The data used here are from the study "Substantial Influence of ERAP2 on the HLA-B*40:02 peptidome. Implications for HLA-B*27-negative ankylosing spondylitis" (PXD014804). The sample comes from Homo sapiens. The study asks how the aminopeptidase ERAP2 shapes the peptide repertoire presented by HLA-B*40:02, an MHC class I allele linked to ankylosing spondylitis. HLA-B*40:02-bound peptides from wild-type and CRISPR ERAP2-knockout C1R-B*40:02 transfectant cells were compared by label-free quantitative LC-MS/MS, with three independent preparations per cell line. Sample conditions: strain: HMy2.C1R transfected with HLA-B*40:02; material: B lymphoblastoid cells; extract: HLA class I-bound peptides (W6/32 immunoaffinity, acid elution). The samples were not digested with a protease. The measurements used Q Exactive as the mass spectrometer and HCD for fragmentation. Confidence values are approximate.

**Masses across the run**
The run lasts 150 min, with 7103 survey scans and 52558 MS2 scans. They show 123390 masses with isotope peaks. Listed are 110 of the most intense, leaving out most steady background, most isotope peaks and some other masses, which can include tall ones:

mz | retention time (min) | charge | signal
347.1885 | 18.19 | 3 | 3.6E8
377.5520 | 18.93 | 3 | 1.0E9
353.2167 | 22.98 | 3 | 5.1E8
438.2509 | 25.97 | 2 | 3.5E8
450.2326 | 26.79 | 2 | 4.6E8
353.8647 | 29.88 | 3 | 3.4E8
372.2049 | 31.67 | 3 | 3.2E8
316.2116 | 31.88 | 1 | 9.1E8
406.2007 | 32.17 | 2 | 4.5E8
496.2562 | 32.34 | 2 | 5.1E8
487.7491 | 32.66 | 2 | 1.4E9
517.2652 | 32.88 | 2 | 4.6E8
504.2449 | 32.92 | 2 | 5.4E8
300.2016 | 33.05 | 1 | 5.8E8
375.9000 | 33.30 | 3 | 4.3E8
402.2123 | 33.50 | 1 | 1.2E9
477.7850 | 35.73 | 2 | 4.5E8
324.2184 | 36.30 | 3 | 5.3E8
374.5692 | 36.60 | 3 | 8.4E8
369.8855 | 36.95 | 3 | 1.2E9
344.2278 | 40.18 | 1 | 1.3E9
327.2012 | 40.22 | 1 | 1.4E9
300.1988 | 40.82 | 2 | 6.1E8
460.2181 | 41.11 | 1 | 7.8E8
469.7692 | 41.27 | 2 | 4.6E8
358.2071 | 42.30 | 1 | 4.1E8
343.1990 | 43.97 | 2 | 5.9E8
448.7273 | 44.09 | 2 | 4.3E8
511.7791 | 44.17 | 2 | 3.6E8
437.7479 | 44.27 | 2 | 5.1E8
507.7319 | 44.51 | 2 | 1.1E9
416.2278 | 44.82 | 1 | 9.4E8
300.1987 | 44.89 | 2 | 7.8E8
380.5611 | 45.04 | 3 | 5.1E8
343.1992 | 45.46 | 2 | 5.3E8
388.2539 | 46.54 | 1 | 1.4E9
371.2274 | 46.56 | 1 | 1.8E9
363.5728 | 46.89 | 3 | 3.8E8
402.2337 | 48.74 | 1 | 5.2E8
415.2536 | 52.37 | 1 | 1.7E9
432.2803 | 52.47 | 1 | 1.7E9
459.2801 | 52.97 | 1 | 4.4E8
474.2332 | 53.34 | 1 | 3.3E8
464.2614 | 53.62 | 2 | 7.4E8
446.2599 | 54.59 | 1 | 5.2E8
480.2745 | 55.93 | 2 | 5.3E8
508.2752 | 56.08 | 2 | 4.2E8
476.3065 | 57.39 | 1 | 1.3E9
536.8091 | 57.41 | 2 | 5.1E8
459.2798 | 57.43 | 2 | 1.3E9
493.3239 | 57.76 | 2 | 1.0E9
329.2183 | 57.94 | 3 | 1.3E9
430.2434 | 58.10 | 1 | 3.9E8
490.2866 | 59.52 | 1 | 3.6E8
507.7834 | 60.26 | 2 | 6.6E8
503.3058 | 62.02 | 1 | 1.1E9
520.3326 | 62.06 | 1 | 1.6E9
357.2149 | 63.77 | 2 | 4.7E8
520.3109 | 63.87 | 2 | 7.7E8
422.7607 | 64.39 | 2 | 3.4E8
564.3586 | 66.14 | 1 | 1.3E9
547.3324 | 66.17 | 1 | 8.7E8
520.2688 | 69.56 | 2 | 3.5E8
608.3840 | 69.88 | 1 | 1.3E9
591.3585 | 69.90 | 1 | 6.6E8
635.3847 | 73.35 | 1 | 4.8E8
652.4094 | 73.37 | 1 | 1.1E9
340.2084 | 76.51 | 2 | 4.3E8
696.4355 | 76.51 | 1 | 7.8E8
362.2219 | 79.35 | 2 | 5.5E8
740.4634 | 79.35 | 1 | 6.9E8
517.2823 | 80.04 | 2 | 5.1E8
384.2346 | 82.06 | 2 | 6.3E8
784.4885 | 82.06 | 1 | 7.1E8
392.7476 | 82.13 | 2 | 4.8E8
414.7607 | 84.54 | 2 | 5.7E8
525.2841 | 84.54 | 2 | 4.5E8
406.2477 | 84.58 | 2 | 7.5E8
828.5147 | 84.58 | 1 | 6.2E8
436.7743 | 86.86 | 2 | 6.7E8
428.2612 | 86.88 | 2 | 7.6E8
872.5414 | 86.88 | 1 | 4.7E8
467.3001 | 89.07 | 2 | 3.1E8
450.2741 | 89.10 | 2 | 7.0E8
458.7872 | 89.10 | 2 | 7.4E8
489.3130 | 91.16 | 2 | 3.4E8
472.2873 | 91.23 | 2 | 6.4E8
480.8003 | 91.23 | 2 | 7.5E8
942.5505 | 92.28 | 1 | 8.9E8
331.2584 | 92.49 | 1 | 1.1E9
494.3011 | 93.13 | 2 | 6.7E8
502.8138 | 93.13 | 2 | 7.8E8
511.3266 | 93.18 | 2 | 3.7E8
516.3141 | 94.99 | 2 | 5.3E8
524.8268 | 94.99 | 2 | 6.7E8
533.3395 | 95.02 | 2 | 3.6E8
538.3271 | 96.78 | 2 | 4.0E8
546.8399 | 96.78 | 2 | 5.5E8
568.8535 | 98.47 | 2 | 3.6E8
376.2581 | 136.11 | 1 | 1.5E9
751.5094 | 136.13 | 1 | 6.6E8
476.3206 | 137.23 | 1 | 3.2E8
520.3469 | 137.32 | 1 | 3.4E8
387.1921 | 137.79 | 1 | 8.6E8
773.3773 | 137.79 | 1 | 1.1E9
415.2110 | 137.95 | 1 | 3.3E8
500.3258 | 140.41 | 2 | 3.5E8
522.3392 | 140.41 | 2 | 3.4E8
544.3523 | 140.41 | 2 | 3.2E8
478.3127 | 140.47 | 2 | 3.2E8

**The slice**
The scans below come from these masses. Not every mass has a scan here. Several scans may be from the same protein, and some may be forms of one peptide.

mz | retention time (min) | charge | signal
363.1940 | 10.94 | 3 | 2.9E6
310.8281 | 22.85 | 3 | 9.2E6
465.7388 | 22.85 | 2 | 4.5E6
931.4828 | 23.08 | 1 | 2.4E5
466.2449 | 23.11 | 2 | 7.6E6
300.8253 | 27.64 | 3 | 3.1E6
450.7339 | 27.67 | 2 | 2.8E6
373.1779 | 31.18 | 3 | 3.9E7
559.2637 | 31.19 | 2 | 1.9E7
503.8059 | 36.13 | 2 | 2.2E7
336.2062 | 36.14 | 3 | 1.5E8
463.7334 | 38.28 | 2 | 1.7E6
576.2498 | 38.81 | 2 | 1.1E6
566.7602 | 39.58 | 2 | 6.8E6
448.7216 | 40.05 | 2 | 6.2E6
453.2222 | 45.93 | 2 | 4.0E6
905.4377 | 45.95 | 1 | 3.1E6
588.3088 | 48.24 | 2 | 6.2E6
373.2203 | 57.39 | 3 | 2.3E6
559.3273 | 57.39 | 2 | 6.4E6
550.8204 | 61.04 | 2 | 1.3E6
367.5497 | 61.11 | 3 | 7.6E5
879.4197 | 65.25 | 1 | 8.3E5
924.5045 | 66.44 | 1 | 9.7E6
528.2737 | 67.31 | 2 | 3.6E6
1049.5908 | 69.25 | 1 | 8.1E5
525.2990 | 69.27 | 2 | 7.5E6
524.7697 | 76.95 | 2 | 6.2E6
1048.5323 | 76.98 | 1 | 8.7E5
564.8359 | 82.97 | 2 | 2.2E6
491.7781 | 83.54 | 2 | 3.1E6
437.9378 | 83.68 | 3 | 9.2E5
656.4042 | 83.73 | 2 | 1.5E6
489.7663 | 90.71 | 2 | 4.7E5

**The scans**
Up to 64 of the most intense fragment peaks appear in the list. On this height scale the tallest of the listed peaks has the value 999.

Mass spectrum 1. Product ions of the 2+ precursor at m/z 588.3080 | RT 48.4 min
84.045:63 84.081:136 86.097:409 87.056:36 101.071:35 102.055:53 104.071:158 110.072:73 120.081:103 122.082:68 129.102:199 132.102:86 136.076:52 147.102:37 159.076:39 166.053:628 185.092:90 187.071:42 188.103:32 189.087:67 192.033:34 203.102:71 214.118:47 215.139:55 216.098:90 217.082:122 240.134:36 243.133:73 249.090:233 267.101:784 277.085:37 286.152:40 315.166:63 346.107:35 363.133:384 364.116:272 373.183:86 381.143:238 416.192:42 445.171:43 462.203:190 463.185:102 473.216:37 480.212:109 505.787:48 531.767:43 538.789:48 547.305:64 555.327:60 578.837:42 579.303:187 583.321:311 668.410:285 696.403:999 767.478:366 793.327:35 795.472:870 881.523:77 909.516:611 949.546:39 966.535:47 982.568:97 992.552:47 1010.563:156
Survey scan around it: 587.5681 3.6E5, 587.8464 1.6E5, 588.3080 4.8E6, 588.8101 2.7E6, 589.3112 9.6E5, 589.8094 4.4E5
Interpreted peaks: 166.053 [y1+ +M(+15.99)], 267.101 [y2+ +T], 381.143 [y3+ +N], 480.212 [y4+ +V], 286.152 [b2+ +RE], 373.183 [b3+ +S], 583.321 [b5+ +PL], 696.403 [b6+ +I], 795.472 [b7+ +V], 909.516 [b8+ +N], 1010.563 [b9+ +T], 505.787 [b9++], 203.102 [y2-CH4SO+], 249.090 [y2-H2O+], 363.133 [y3-H2O+], 364.116 [y3-NH3+], 462.203 [y4-H2O+], 463.185 [y4-NH3+], 992.552 [b9-H2O+], 555.327 [a5+], 668.410 [a6+], 767.478 [a7+], 881.523 [a8+], 982.568 [a9+], 579.303 [precursor-H2O++], 185.092 [internal-SP], 188.103 [internal-NT-CO], 189.087 [internal-ES-CO], 214.118 [internal-VN], 216.098 [internal-NT], 217.082 [internal-ES], 315.166 [internal-VNT], 84.045 [E-H2O immonium], 86.097 [L/I immonium], 87.056 [N immonium], 102.055 [E immonium]
Possible sequences:
1) RESPLIVNTM(+15.99)	very strong
Source protein: Polynucleotide 5'-hydroxyl-kinase NOL9 (NOL9, Q5SY16)

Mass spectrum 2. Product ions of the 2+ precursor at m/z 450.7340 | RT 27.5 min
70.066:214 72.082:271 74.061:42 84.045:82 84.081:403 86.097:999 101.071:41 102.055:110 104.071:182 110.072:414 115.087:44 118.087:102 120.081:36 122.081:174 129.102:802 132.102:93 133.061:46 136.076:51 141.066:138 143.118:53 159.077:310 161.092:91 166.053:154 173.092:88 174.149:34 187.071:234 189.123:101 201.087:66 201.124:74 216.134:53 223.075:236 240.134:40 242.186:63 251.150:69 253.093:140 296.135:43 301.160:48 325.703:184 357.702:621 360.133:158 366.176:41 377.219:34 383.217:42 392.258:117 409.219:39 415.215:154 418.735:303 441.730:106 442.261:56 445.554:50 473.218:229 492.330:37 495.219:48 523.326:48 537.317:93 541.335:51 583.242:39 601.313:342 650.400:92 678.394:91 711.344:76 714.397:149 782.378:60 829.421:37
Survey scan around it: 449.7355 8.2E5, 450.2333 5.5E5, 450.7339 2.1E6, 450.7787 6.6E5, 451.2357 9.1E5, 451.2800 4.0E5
Interpreted peaks: 166.053 [y1+ +M(+15.99)], 223.075 [y2+ +G], 360.133 [y3+ +H], 473.218 [y4+ +I], 601.313 [y5+ +K], 301.160 [y5++], 714.397 [y6+ +I], 357.702 [y6++], 829.421 [y7+ +D], 415.215 [y7++], 187.071 [b2+ +AD], 541.335 [b5+ +IKI], 678.394 [b6+ +H], 102.055 [y1-CH4SO+], 296.135 [y3-CH4SO+], 409.219 [y4-CH4SO+], 537.317 [y5-CH4SO+], 325.703 [y6-CH4SO++], 383.217 [y7-CH4SO++], 523.326 [b5-H2O+], 159.077 [a2+], 650.400 [a6+], 418.735 [precursor-CH4SO++], 441.730 [precursor-H2O++], 242.186 [internal-IK], 251.150 [internal-IH], 492.330 [internal-IKIH], 84.081 [K-NH3 immonium], 86.097 [L/I immonium], 110.072 [H immonium]
Possible sequences:
1) ADIKIHGM(+15.99)	very strong
Source protein: Intermembrane lipid transfer protein VPS13C (VPS13C, Q709C8)

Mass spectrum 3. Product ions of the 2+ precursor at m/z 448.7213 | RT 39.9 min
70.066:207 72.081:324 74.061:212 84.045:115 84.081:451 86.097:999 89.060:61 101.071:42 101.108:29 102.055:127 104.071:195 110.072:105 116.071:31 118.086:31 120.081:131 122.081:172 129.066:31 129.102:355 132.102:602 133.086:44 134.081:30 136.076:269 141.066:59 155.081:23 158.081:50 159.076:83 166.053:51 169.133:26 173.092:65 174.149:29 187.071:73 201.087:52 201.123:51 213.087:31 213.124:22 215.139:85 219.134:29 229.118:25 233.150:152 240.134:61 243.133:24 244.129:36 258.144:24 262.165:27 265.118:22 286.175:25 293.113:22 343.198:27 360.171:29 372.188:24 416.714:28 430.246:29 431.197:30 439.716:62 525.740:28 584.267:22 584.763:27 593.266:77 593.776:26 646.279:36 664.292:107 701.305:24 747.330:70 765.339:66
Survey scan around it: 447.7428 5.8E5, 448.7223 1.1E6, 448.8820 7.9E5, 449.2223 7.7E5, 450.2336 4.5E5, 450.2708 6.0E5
Interpreted peaks: 132.102 [y1+ +L], 233.150 [y2+ +T], 244.129 [b2+ +KD], 664.292 [b6+], 765.339 [b7+ +T], 215.139 [y2-H2O+], 286.175 [y3-H2O+], 343.198 [y4-H2O+], 646.279 [b6-H2O+], 747.330 [b7-H2O+], 101.108 [a1+], 439.716 [precursor-H2O++], 101.071 [internal-GA-CO], 129.066 [internal-GA], 155.081 [internal-AT-H2O], 159.076 [internal-EG-CO], 173.092 [internal-AT], 187.071 [internal-EG], 265.118 [internal-YE-CO], 293.113 [internal-YE], 74.061 [T immonium], 84.045 [E-H2O immonium], 84.081 [K-NH3 immonium], 86.097 [L/I immonium], 102.055 [E immonium], 136.076 [Y immonium]
Possible sequences:
1) KDYEGATL	moderate
2) KDAGEYTI	very weak
3) KEQYDTI	very weak
Source protein: Histone acetyltransferase KAT2A (KAT2A, Q92830) (or a close relative), if the peptide is right

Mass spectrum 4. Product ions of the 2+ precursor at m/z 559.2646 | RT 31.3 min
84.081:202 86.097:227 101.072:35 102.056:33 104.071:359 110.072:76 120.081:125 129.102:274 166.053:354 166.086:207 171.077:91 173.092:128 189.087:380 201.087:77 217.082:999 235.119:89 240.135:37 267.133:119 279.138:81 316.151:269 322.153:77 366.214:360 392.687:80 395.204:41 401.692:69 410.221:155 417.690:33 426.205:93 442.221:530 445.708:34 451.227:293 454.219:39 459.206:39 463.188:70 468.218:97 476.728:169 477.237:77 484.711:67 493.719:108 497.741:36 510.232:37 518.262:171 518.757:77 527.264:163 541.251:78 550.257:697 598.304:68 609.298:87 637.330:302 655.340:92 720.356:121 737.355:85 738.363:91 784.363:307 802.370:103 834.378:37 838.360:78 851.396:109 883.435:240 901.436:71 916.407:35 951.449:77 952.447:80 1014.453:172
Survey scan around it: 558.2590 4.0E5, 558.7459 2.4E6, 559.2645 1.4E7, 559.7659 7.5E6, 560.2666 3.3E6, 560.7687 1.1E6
Interpreted peaks: 166.086 [y1+ +F], 267.133 [y2+ +T], 395.204 [b3+ +KEH], 510.232 [b4+ +D], 609.298 [b5+ +V], 737.355 [b6+ +Q], 851.396 [b7+ +N], 426.205 [b7++], 952.447 [b8+ +T], 476.728 [b8++], 240.135 [b2-H2O+], 834.378 [b7-NH3+], 417.690 [b7-NH3++], 468.218 [b8-NH3++], 550.257 [precursor-H2O++], 84.081 [K-NH3 immonium], 101.072 [Q immonium], 102.056 [E immonium], 110.072 [H immonium], 120.081 [F immonium]
Possible sequences:
1) KEHDVQNTF	strong
Source protein: 3-oxoacyl-[acyl-carrier-protein] reductase (CBR4, Q8N4T8)

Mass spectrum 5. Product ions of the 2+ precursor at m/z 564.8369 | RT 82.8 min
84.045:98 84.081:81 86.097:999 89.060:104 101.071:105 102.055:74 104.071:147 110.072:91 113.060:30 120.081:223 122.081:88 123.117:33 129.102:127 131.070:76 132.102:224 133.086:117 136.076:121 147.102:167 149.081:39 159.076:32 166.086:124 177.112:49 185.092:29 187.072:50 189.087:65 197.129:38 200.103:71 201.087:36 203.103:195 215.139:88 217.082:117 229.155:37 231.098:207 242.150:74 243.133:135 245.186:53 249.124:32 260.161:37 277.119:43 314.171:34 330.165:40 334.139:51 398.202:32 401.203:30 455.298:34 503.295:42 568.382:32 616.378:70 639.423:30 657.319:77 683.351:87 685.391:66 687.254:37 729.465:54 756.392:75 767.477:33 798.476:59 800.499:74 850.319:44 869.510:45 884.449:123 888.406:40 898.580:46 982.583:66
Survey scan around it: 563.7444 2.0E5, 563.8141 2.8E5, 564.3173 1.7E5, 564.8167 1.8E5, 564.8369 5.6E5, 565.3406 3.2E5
Interpreted peaks: 132.102 [y1+ +L], 260.161 [y2+ +Q], 898.580 [y8+], 231.098 [b2+ +TE], 685.391 [b6+], 798.476 [b7+ +I], 869.510 [b8+ +A], 242.150 [y2-H2O+], 243.133 [y2-NH3+], 314.171 [y3-NH3+], 203.103 [a2+], 455.298 [internal-LNKV], 84.045 [E-H2O immonium], 84.081 [K-NH3 immonium], 86.097 [L/I immonium], 101.071 [Q immonium], 102.055 [E immonium]
Possible sequences:
1) TELNKVIAQL	very strong
Source protein: DNA repair protein RAD50 (RAD50, Q92878)

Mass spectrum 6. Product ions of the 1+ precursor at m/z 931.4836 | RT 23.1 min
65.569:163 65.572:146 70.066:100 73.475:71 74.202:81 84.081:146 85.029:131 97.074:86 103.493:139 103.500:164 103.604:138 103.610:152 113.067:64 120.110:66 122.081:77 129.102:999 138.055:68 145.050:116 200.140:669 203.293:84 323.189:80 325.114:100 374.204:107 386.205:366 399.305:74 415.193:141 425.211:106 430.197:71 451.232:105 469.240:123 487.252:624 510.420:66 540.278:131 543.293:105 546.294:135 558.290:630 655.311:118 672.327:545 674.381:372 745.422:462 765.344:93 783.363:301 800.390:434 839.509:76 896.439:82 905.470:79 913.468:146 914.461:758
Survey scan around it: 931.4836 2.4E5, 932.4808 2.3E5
Interpreted peaks: 374.204 [y3+ +NQL], 546.294 [y5+ +TA], 674.381 [y6+ +K], 745.422 [y7+ +A], 386.205 [b4+], 487.252 [b5+ +T], 558.290 [b6+ +A], 672.327 [b7+ +N], 800.390 [b8+ +Q], 469.240 [b5-H2O+], 540.278 [b6-H2O+], 655.311 [b7-NH3+], 783.363 [b8-NH3+], 913.468 [precursor-H2O+], 914.461 [precursor-NH3+], 200.140 [internal-AK], 415.193 [internal-TANQ], 84.081 [K-NH3 immonium]
Possible sequences:
1) GEAKTANQL	very strong
Source protein: DNA repair protein RAD50 (RAD50, Q92878)

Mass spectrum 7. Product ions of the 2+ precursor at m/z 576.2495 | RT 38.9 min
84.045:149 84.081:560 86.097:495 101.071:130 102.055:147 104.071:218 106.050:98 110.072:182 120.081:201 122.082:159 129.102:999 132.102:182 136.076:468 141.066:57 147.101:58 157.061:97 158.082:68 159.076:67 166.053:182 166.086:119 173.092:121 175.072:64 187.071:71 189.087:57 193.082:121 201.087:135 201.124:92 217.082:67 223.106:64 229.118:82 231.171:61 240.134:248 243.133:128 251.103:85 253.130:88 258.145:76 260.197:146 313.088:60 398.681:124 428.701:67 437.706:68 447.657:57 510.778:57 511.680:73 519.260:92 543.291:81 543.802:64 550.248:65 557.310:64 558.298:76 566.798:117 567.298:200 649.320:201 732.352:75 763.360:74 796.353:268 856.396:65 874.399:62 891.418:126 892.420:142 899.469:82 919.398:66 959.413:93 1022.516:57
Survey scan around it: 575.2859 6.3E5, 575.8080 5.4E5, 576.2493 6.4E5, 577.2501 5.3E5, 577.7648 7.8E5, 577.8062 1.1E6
Interpreted peaks: 106.050 [y1+ +S], 193.082 [y2+ +S], 258.145 [b2+ +KE], 550.248 [b4+ +YE], 649.320 [b5+ +V], 796.353 [b6+ +M(+15.99)], 398.681 [b6++], 959.413 [b7+ +Y], 175.072 [y2-H2O+], 240.134 [b2-H2O+], 732.352 [b6-CH4SO+], 84.045 [E-H2O immonium], 84.081 [K-NH3 immonium], 102.055 [E immonium], 136.076 [Y immonium]
Possible sequences:
1) KEYEVM(+15.99)YSS	very strong
Source protein: La-related protein 4 (LARP4, Q71RC2)

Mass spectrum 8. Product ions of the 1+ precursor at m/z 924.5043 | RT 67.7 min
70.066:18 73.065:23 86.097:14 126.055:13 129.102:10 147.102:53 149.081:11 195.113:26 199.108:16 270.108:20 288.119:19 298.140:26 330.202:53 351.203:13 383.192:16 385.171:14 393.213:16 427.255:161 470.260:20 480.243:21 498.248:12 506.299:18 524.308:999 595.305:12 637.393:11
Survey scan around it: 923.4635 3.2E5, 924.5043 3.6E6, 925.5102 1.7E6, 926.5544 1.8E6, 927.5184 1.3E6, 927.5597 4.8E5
Interpreted peaks: 330.202 [y3+ +PTL], 427.255 [y4+ +P], 524.308 [y5+ +P], 637.393 [y6+ +L], 288.119 [b3+ +AES], 595.305 [b6+ +LPP], 506.299 [y5-H2O+], 383.192 [b4-H2O+], 480.243 [b5-H2O+], 195.113 [internal-PP], 199.108 [internal-PT], 393.213 [internal-PPPT], 70.066 [P immonium], 86.097 [L/I immonium]
Possible sequences:
1) AESLPPPTL	very strong
Source protein: Peroxisomal biogenesis factor 39 (PEX39, Q5I0X4)

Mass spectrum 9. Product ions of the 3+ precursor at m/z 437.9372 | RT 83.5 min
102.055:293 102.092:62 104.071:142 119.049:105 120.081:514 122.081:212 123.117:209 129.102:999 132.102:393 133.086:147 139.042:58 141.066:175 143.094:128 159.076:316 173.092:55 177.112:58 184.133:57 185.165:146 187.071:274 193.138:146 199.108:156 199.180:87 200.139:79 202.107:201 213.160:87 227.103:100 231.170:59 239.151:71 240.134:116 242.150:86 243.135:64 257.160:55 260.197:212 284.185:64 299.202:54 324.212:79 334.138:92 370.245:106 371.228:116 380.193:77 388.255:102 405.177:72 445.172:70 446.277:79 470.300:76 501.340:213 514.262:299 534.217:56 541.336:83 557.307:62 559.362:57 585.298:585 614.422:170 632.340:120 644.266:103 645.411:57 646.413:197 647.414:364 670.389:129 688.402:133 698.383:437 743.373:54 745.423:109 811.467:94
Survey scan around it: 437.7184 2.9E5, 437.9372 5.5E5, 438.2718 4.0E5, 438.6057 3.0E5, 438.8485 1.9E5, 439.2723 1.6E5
Interpreted peaks: 132.102 [y1+ +L], 260.197 [y2+ +K], 388.255 [y3+ +Q], 501.340 [y4+ +I], 614.422 [y5+ +L], 514.262 [b4+], 585.298 [b5+ +A], 698.383 [b6+ +L], 811.467 [b7+ +L], 370.245 [y3-H2O+], 371.228 [y3-NH3+], 299.202 [y5-NH3++], 557.307 [a5+], 670.389 [a6+], 102.055 [E immonium]
Possible sequences:
1) RELDALLIQKL	very strong
Source protein: Protein PRR14L (PRR14L, Q5THK1)

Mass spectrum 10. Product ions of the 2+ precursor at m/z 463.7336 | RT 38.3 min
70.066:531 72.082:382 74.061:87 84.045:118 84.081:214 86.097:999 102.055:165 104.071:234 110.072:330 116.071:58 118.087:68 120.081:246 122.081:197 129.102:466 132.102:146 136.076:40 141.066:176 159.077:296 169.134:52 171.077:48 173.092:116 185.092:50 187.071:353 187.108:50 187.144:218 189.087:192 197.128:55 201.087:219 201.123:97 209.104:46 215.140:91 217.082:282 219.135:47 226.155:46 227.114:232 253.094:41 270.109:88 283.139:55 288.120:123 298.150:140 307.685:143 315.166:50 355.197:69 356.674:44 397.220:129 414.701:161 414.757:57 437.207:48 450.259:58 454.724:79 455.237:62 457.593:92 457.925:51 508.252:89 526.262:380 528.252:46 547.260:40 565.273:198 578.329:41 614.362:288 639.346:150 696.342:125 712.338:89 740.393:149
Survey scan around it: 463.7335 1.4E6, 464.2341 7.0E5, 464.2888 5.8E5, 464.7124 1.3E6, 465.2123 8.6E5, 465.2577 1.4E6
Interpreted peaks: 227.114 [y2+ +HA], 298.150 [y3+ +A], 397.220 [y4+ +V], 526.262 [y5+ +E], 639.346 [y6+ +I], 740.393 [y7+ +T], 187.071 [b2+ +GE], 288.120 [b3+ +T], 209.104 [y2-H2O+], 508.252 [y5-H2O+], 270.109 [b3-H2O+], 159.077 [a2+], 454.724 [precursor-H2O++], 72.082 [V immonium], 74.061 [T immonium], 84.045 [E-H2O immonium], 86.097 [L/I immonium], 102.055 [E immonium], 110.072 [H immonium]
Possible sequences:
1) GETIEVAHA	very strong
Source protein: 3-oxoacyl-[acyl-carrier-protein] reductase (CBR4, Q8N4T8)

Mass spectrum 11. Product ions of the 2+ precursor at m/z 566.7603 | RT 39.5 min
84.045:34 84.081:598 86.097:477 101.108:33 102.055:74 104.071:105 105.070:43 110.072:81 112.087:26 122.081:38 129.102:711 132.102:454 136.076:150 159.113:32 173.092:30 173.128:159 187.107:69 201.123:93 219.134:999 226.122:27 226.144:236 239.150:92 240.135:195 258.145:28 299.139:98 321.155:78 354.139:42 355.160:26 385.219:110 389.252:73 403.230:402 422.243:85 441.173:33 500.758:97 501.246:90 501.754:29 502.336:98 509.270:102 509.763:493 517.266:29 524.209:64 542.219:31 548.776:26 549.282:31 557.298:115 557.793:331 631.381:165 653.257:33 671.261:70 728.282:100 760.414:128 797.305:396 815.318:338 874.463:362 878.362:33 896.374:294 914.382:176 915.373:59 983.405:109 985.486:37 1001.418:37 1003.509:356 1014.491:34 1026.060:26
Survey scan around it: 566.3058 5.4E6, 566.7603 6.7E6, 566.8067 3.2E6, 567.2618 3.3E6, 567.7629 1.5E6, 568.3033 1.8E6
Interpreted peaks: 132.102 [y1+ +L], 219.134 [y2+ +S], 354.139 [b3+ +SEH], 441.173 [b4+ +S], 542.219 [b5+ +T], 671.261 [b6+ +E], 728.282 [b7+ +G], 815.318 [b8+ +S], 914.382 [b9+ +V], 1001.418 [b10+ +S], 201.123 [y2-H2O+], 524.209 [b5-H2O+], 653.257 [b6-H2O+], 797.305 [b8-H2O+], 896.374 [b9-H2O+], 983.405 [b10-H2O+], 84.045 [E-H2O immonium], 86.097 [L/I immonium], 102.055 [E immonium], 110.072 [H immonium]
Possible sequences:
1) SEHSTEGSVSL	very strong
Source protein: La-related protein 4 (LARP4, Q71RC2)
Likely interfering peptide: KENEELTRI, charge 2, m/z 566.30; its peaks: 258.145 [b2+], 389.252 [y3+], 502.336 [y4+], 631.381 [y5+], 760.414 [y6+], 874.463 [y7+], 1003.509 [y8+]

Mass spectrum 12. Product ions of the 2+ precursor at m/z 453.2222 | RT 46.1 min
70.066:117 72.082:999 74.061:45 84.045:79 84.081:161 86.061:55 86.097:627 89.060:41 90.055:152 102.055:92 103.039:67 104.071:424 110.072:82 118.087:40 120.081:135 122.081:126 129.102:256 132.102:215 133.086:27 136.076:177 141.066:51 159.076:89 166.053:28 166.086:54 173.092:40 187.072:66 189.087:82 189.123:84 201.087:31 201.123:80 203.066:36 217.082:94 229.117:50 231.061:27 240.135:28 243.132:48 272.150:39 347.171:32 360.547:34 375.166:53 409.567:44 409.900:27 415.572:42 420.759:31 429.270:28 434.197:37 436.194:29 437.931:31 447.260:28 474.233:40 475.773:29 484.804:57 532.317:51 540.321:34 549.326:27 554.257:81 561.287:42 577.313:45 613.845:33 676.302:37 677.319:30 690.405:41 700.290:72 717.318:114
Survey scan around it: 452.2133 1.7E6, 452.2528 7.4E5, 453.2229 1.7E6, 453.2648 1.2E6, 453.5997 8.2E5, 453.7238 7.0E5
Interpreted peaks: 90.055 [y1+ +A], 189.123 [y2+ +V], 677.319 [y7+], 229.117 [b2+ +VE], 554.257 [b6+], 717.318 [b7+ +Y], 700.290 [b7-NH3+], 201.123 [a2+], 375.166 [internal-PGGY], 474.233 [internal-PGGYV], 70.066 [P immonium], 72.082 [V immonium], 84.045 [E-H2O immonium], 102.055 [E immonium], 136.076 [Y immonium]
Possible sequences:
1) VENPGGYVA	strong
Source protein: Transferrin receptor protein 1 (TFRC, P02786)

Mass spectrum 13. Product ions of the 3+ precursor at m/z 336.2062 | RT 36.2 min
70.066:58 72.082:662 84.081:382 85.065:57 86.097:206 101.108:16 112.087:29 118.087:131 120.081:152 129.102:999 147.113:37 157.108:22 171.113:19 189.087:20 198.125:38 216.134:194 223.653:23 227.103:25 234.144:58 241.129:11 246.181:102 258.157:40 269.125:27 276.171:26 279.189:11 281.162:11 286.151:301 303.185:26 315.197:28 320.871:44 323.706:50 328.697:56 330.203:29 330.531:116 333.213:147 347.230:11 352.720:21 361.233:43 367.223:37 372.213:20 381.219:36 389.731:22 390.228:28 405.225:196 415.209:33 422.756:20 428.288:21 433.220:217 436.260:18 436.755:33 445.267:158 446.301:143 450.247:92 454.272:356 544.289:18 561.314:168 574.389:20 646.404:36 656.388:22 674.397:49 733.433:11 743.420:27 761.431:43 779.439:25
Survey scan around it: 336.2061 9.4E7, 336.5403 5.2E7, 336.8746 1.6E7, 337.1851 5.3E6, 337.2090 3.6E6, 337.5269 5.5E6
Interpreted peaks: 118.087 [y1+ +V], 246.181 [y2+ +K], 333.213 [y3+ +S], 446.301 [y4+ +L], 223.653 [y4++], 574.389 [y5+ +K], 361.233 [y6++ +F], 286.151 [b2+ +RE], 433.220 [b3+ +F], 561.314 [b4+ +K], 281.162 [b4++], 674.397 [b5+ +L], 761.431 [b6+ +S], 381.219 [b6++], 445.267 [b7++ +K], 428.288 [y4-H2O+], 279.189 [y5-NH3++], 352.720 [y6-NH3++], 269.125 [b2-NH3+], 415.209 [b3-H2O+], 544.289 [b4-NH3+], 656.388 [b5-H2O+], 328.697 [b5-H2O++], 743.420 [b6-H2O+], 372.213 [b6-H2O++], 436.260 [b7-H2O++], 436.755 [b7-NH3++], 258.157 [a2+], 405.225 [a3+], 646.404 [a5+], 733.433 [a6+], 330.203 [precursor-H2O+++], 330.531 [precursor-NH3+++], 198.125 [internal-SK-H2O], 216.134 [internal-SK], 276.171 [internal-FK], 72.082 [V immonium], 84.081 [K-NH3 immonium], 86.097 [L/I immonium], 101.108 [K immonium], 112.087 [R-NH3 immonium], 120.081 [F immonium]
Possible sequences:
1) REFKLSKV	very strong
Source protein: Transferrin receptor protein 1 (TFRC, P02786)

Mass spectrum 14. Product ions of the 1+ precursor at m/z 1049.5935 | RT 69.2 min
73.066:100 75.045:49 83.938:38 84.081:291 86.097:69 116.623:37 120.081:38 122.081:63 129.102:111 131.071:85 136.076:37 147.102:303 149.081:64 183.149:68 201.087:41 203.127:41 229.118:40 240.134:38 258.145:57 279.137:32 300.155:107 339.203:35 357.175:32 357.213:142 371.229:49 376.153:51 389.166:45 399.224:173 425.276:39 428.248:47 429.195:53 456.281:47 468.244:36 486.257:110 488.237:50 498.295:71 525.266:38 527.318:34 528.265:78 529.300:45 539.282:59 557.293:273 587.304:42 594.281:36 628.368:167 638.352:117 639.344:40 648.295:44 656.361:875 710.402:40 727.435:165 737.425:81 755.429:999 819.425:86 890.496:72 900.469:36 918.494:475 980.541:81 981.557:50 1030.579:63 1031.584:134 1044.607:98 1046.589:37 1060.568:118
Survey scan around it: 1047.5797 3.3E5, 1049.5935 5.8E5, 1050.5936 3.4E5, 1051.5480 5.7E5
Interpreted peaks: 258.145 [b2+ +KE], 357.213 [b3+ +V], 486.257 [b4+ +E], 557.293 [b5+ +A], 656.361 [b6+ +V], 755.429 [b7+ +V], 918.494 [b8+ +Y], 468.244 [b4-H2O+], 539.282 [b5-H2O+], 638.352 [b6-H2O+], 737.425 [b7-H2O+], 529.300 [a5+], 628.368 [a6+], 727.435 [a7+], 890.496 [a8+], 1031.584 [precursor-H2O+], 201.087 [internal-EA], 229.118 [internal-EV], 300.155 [internal-VEA], 399.224 [internal-VEAV], 429.195 [internal-EVEA], 84.081 [K-NH3 immonium], 86.097 [L/I immonium], 136.076 [Y immonium]
Possible sequences:
1) KEVEAVVYL	very strong
Source protein: 2-(3-amino-3-carboxypropyl)histidine synthase subunit 1 (DPH1, Q9BZG8)

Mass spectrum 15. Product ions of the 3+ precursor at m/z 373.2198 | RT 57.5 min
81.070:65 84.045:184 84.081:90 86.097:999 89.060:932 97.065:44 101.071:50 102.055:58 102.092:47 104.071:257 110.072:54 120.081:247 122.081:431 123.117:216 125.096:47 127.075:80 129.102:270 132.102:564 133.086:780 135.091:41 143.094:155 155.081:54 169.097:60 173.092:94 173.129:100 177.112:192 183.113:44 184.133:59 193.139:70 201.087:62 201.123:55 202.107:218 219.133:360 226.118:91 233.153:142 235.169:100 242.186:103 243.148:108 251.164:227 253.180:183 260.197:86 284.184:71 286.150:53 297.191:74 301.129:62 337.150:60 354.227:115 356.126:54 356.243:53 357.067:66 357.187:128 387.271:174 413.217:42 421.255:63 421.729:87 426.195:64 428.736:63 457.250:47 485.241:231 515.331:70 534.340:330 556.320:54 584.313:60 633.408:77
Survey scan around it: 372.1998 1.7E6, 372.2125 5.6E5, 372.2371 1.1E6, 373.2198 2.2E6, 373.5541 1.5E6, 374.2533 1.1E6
Interpreted peaks: 132.102 [y1+ +L], 387.271 [y3+ +VR], 534.340 [y4+ +F], 633.408 [y5+ +V], 286.150 [b2+ +RE], 357.187 [b3+ +A], 485.241 [b4+ +Q], 584.313 [b5+ +V], 457.250 [a4+], 556.320 [a5+], 84.045 [E-H2O immonium], 86.097 [L/I immonium], 101.071 [Q immonium], 102.055 [E immonium], 120.081 [F immonium]
Possible sequences:
1) REAQVFVRL	very strong
Source protein: Protein unc-13 homolog D (UNC13D, Q70J99)

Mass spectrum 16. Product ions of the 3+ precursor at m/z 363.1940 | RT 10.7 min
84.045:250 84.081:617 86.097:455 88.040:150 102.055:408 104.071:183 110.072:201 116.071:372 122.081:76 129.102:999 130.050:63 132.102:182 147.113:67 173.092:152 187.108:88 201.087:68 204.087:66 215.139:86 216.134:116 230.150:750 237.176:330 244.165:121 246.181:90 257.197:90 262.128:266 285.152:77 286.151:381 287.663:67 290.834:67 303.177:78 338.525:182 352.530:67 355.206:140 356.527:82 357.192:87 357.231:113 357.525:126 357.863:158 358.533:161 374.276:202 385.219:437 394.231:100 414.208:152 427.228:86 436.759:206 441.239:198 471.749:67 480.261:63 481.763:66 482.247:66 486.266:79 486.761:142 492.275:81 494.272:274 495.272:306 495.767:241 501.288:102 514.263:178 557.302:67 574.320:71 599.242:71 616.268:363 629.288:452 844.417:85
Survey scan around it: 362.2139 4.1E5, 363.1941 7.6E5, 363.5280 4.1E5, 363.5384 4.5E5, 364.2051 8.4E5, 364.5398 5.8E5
Interpreted peaks: 116.071 [y1+ +P], 244.165 [y2+ +K], 230.150 [y4++ +SK], 574.320 [y5+ +D], 287.663 [y5++], 286.151 [b2+ +RE], 385.219 [b3+ +V], 514.263 [b4+ +E], 629.288 [b5+ +D], 844.417 [b7+ +SK], 486.761 [b8++ +K], 486.266 [a4+], 357.192 [precursor-H2O+++], 84.045 [E-H2O immonium], 84.081 [K-NH3 immonium], 88.040 [D immonium], 102.055 [E immonium]
Possible sequences:
1) REVEDSKKP	strong
Source protein: Cytohesin-1 (CYTH1, Q15438)

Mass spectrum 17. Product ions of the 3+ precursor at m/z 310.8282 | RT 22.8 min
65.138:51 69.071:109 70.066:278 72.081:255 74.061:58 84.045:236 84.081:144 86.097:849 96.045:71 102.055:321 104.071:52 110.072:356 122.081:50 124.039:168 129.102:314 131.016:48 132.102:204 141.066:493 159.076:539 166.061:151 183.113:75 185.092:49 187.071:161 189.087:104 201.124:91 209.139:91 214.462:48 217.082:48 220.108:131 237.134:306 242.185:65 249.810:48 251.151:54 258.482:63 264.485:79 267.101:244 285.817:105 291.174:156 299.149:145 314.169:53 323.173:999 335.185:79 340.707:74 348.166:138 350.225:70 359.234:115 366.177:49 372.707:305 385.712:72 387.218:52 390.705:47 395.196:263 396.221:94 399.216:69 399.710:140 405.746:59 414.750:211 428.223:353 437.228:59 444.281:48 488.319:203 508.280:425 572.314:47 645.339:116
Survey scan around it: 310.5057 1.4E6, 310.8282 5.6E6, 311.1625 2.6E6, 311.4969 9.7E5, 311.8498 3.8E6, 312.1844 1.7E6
Interpreted peaks: 267.101 [y2+ +TM(+15.99)], 395.196 [y3+ +K], 508.280 [y4+ +I], 645.339 [y5+ +H], 323.173 [y5++], 372.707 [y6++ +V], 437.228 [y7++ +E], 187.071 [b2+ +GE], 444.281 [y4-CH4SO+], 291.174 [y5-CH4SO++], 314.169 [y5-H2O++], 340.707 [y6-CH4SO++], 428.223 [y7-H2O++], 159.076 [a2+], 209.139 [internal-VH-CO], 237.134 [internal-VH], 242.185 [internal-IK], 251.151 [internal-HI], 348.166 [internal-EVH-H2O], 366.177 [internal-EVH], 72.081 [V immonium], 74.061 [T immonium], 84.045 [E-H2O immonium], 84.081 [K-NH3 immonium], 86.097 [L/I immonium], 102.055 [E immonium], 110.072 [H immonium]
Possible sequences:
1) GEVHIKTM(+15.99)	very strong
Source protein: Amyloid-beta A4 precursor protein-binding family A member 3 (APBA3, O96018)

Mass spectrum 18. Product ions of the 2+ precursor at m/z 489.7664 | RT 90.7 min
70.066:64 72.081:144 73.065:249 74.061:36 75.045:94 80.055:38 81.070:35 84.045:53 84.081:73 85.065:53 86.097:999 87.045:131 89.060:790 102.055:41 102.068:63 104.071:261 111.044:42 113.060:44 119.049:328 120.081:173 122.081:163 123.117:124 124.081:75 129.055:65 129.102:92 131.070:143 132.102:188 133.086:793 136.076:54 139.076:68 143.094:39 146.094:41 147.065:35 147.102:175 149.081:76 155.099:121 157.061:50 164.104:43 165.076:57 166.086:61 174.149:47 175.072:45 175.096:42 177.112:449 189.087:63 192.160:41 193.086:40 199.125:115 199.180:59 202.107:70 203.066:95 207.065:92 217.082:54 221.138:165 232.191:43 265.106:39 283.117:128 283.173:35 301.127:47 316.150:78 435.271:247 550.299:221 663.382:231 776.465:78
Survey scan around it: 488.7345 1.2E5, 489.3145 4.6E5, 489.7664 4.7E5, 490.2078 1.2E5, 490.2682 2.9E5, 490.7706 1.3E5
Interpreted peaks: 132.102 [y1+ +L], 435.271 [y3+ +FR], 550.299 [y4+ +D], 663.382 [y5+ +I], 776.465 [y6+ +I], 203.066 [b2+ +SD], 316.150 [b3+ +I], 175.072 [a2+], 86.097 [L/I immonium], 120.081 [F immonium]
Possible sequences:
1) SDIIDFRL	very strong
Source protein: Intermembrane lipid transfer protein VPS13C (VPS13C, Q709C8)

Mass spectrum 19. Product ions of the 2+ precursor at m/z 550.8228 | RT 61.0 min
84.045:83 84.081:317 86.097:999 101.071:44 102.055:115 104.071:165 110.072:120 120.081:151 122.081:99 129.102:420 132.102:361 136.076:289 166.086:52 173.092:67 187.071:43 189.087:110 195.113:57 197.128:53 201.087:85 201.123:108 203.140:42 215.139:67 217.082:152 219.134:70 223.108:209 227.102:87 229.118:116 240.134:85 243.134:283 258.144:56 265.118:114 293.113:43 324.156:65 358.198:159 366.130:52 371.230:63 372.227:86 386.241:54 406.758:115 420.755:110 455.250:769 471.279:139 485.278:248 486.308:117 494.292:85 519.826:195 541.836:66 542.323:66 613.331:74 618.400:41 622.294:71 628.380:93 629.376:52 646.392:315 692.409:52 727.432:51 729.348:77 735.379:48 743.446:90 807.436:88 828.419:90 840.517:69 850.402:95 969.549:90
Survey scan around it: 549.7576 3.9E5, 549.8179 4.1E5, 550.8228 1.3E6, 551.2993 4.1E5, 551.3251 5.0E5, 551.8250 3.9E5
Interpreted peaks: 132.102 [y1+ +L], 358.198 [y3+ +PE], 455.250 [y4+ +P], 258.144 [b2+ +KE], 386.241 [b3+ +K], 646.392 [b5+ +FI], 743.446 [b6+ +P], 372.227 [b6++], 420.755 [b7++ +P], 969.549 [b8+ +E], 485.278 [b8++], 243.134 [y2-H2O+], 240.134 [b2-H2O+], 628.380 [b5-H2O+], 618.400 [a5+], 195.113 [internal-PP], 227.102 [internal-PE], 324.156 [internal-PPE], 486.308 [internal-KFIP], 84.045 [E-H2O immonium], 84.081 [K-NH3 immonium], 86.097 [L/I immonium], 102.055 [E immonium], 120.081 [F immonium]
Possible sequences:
1) KEKFIPPEL	very strong
Source protein: DmX-like protein 1 (DMXL1, Q9Y485) (or a close relative)

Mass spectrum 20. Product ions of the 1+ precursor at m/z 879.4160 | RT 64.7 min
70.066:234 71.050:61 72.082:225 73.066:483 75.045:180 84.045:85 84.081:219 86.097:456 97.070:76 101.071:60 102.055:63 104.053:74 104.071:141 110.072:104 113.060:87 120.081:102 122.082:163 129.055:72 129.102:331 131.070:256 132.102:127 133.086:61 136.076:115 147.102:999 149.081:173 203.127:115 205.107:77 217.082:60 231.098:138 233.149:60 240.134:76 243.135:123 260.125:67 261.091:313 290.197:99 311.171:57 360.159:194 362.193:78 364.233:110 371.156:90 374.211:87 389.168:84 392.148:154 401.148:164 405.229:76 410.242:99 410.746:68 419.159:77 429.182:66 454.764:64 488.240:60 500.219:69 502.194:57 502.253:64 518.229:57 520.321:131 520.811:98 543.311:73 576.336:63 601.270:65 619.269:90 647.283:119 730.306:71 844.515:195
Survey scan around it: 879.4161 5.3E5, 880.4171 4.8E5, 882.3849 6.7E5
Interpreted peaks: 132.102 [y1+ +L], 233.149 [y2+ +T], 362.193 [y3+ +E], 261.091 [b2+ +ME], 360.159 [b3+ +V], 518.229 [b5+ +SA], 502.253 [y5-H2O+], 429.182 [b4-H2O+], 500.219 [b5-H2O+], 730.306 [b7-H2O+], 389.168 [internal-SAET], 72.082 [V immonium], 84.045 [E-H2O immonium], 86.097 [L/I immonium], 102.055 [E immonium], 104.053 [M immonium]
Possible sequences:
1) MEVSAETL	strong
Source protein: Pleckstrin homology domain-containing family G member 6 (PLEKHG6, Q3KR16)

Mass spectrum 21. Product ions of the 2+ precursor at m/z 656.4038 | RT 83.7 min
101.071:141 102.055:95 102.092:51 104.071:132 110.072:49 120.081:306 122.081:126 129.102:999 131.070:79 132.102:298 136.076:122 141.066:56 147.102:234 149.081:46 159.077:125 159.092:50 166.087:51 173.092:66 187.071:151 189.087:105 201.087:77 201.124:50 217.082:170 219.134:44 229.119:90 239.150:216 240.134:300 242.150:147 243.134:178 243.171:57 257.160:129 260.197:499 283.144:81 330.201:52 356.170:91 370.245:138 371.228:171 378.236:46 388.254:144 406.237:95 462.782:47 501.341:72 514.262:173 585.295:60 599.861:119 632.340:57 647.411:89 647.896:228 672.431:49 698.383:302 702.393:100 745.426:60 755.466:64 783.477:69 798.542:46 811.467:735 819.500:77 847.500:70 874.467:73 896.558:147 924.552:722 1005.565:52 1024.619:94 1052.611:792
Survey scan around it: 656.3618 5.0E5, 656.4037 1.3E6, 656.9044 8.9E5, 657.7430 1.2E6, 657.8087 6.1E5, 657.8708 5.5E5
Same neutral mass as scan 9, in a different charge state and at about the same time. Shared peaks include scan 9's b4+, b5+, b6+, b7+, y1+, y2+, y3+ and y4+.
Interpreted peaks: 132.102 [y1+ +L], 260.197 [y2+ +K], 388.254 [y3+ +Q], 501.341 [y4+ +I], 798.542 [y7+ +ALL], 514.262 [b4+], 585.295 [b5+ +A], 698.383 [b6+ +L], 811.467 [b7+ +L], 406.237 [b7++], 924.552 [b8+ +I], 462.782 [b8++], 1052.611 [b9+ +Q], 243.171 [y2-NH3+], 370.245 [y3-H2O+], 371.228 [y3-NH3+], 783.477 [a7+], 896.558 [a8+], 1024.619 [a9+], 647.896 [precursor-NH3++], 159.077 [internal-DA-CO], 187.071 [internal-DA], 201.124 [internal-LD-CO], 229.119 [internal-LD], 242.150 [internal-IQ], 243.134 [internal-EL], 257.160 [internal-QK], 101.071 [Q immonium], 102.055 [E immonium]
Possible sequences:
1) RELDALLIQKL	very strong
Source protein: Protein PRR14L (PRR14L, Q5THK1)

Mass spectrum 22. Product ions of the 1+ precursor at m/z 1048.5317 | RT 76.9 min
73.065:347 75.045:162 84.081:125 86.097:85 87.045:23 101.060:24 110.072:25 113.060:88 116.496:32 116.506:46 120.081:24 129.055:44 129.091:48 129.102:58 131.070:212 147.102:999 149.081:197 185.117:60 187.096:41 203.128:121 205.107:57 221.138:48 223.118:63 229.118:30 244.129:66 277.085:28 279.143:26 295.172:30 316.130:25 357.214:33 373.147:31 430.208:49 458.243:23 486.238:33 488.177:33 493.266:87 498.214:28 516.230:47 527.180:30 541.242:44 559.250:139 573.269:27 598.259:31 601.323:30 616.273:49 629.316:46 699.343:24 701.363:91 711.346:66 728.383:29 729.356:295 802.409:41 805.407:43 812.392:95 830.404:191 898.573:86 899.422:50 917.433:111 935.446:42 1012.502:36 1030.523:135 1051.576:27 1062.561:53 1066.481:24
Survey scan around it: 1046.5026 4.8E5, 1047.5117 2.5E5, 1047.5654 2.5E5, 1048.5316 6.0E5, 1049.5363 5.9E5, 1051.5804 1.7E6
Interpreted peaks: 805.407 [y7+], 244.129 [b2+ +KD], 430.208 [b3+ +W], 559.250 [b4+ +E], 616.273 [b5+ +G], 729.356 [b6+ +L], 830.404 [b7+ +T], 917.433 [b8+ +S], 601.323 [y6-H2O+], 541.242 [b4-H2O+], 598.259 [b5-H2O+], 711.346 [b6-H2O+], 812.392 [b7-H2O+], 899.422 [b8-H2O+], 701.363 [a6+], 802.409 [a7+], 1030.523 [precursor-H2O+], 488.177 [internal-DWEG], 84.081 [K-NH3 immonium], 86.097 [L/I immonium]
Possible sequences:
1) KDWEGLTSL	very strong
Source protein: Putative STAG3-like protein 1 (STAG3L1, P0CL83) (or a close relative)

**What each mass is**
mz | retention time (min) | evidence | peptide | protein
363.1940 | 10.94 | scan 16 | REVEDSKKP | CYTH1
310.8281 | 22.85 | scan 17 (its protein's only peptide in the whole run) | GEVHIKTM(+15.99) | APBA3 (rests on one peptide)
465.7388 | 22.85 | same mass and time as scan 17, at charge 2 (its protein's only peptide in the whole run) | GEVHIKTM(+15.99) | APBA3 (rests on one peptide)
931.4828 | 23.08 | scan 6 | GEAKTANQL | RAD50
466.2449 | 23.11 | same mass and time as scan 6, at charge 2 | GEAKTANQL | RAD50
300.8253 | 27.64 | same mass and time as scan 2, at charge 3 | ADIKIHGM(+15.99) | VPS13C
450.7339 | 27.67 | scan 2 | ADIKIHGM(+15.99) | VPS13C
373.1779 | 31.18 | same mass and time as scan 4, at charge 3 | KEHDVQNTF | CBR4
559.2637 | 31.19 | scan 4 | KEHDVQNTF | CBR4
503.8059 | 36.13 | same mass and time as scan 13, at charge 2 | REFKLSKV | TFRC
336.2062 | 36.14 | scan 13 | REFKLSKV | TFRC
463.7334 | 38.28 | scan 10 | GETIEVAHA | CBR4
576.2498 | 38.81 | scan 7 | KEYEVM(+15.99)YSS | LARP4
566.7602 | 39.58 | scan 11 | SEHSTEGSVSL | LARP4
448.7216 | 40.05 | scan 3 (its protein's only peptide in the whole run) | KDYEGATL (uncertain) | KAT2A (or a close relative), if the peptide is right (rests on one peptide)
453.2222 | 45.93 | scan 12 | VENPGGYVA | TFRC
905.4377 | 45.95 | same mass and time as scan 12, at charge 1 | VENPGGYVA | TFRC
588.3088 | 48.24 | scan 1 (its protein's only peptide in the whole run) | RESPLIVNTM(+15.99) | NOL9 (rests on one peptide)
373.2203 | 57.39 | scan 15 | REAQVFVRL | UNC13D
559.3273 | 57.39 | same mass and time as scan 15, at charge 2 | REAQVFVRL | UNC13D
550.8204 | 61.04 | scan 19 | KEKFIPPEL | DMXL1 (or a close relative)
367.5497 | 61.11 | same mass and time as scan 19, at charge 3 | KEKFIPPEL | DMXL1 (or a close relative)
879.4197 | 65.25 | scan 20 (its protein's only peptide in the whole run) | MEVSAETL | PLEKHG6 (rests on one peptide)
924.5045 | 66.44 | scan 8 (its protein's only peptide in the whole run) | AESLPPPTL | PEX39 (rests on one peptide)
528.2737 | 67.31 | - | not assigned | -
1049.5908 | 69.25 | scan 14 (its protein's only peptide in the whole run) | KEVEAVVYL | DPH1 (rests on one peptide)
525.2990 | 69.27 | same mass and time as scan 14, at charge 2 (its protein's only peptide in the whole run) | KEVEAVVYL | DPH1 (rests on one peptide)
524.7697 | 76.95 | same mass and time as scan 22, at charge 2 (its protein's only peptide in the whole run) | KDWEGLTSL | STAG3L1 (or a close relative) (rests on one peptide)
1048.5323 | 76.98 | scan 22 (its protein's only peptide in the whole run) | KDWEGLTSL | STAG3L1 (or a close relative) (rests on one peptide)
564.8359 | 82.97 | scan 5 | TELNKVIAQL | RAD50
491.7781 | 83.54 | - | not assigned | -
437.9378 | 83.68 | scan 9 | RELDALLIQKL | PRR14L
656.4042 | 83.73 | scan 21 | RELDALLIQKL | PRR14L
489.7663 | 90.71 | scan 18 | SDIIDFRL | VPS13C

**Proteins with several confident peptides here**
- Scans 2 and 18: 2 peptides of Intermembrane lipid transfer protein VPS13C (VPS13C, Q709C8). These scans cover residues 1079-1086 and 1620-1627 of its 3753 residues.
- Scans 4 and 10: 2 peptides of 3-oxoacyl-[acyl-carrier-protein] reductase (CBR4, Q8N4T8). These scans cover residues 59-67 and 204-212 of its 237 residues.
- Scans 5 and 6: 2 peptides of DNA repair protein RAD50 (RAD50, Q92878). These scans cover residues 406-414 and 978-987 of its 1312 residues.
- Scans 7 and 11: 2 peptides of La-related protein 4 (LARP4, Q71RC2). These scans cover residues 66-74 and 385-395 of its 724 residues.
- Scans 12 and 13: 2 peptides of Transferrin receptor protein 1 (TFRC, P02786). These scans cover residues 174-181 and 213-221 of its 760 residues.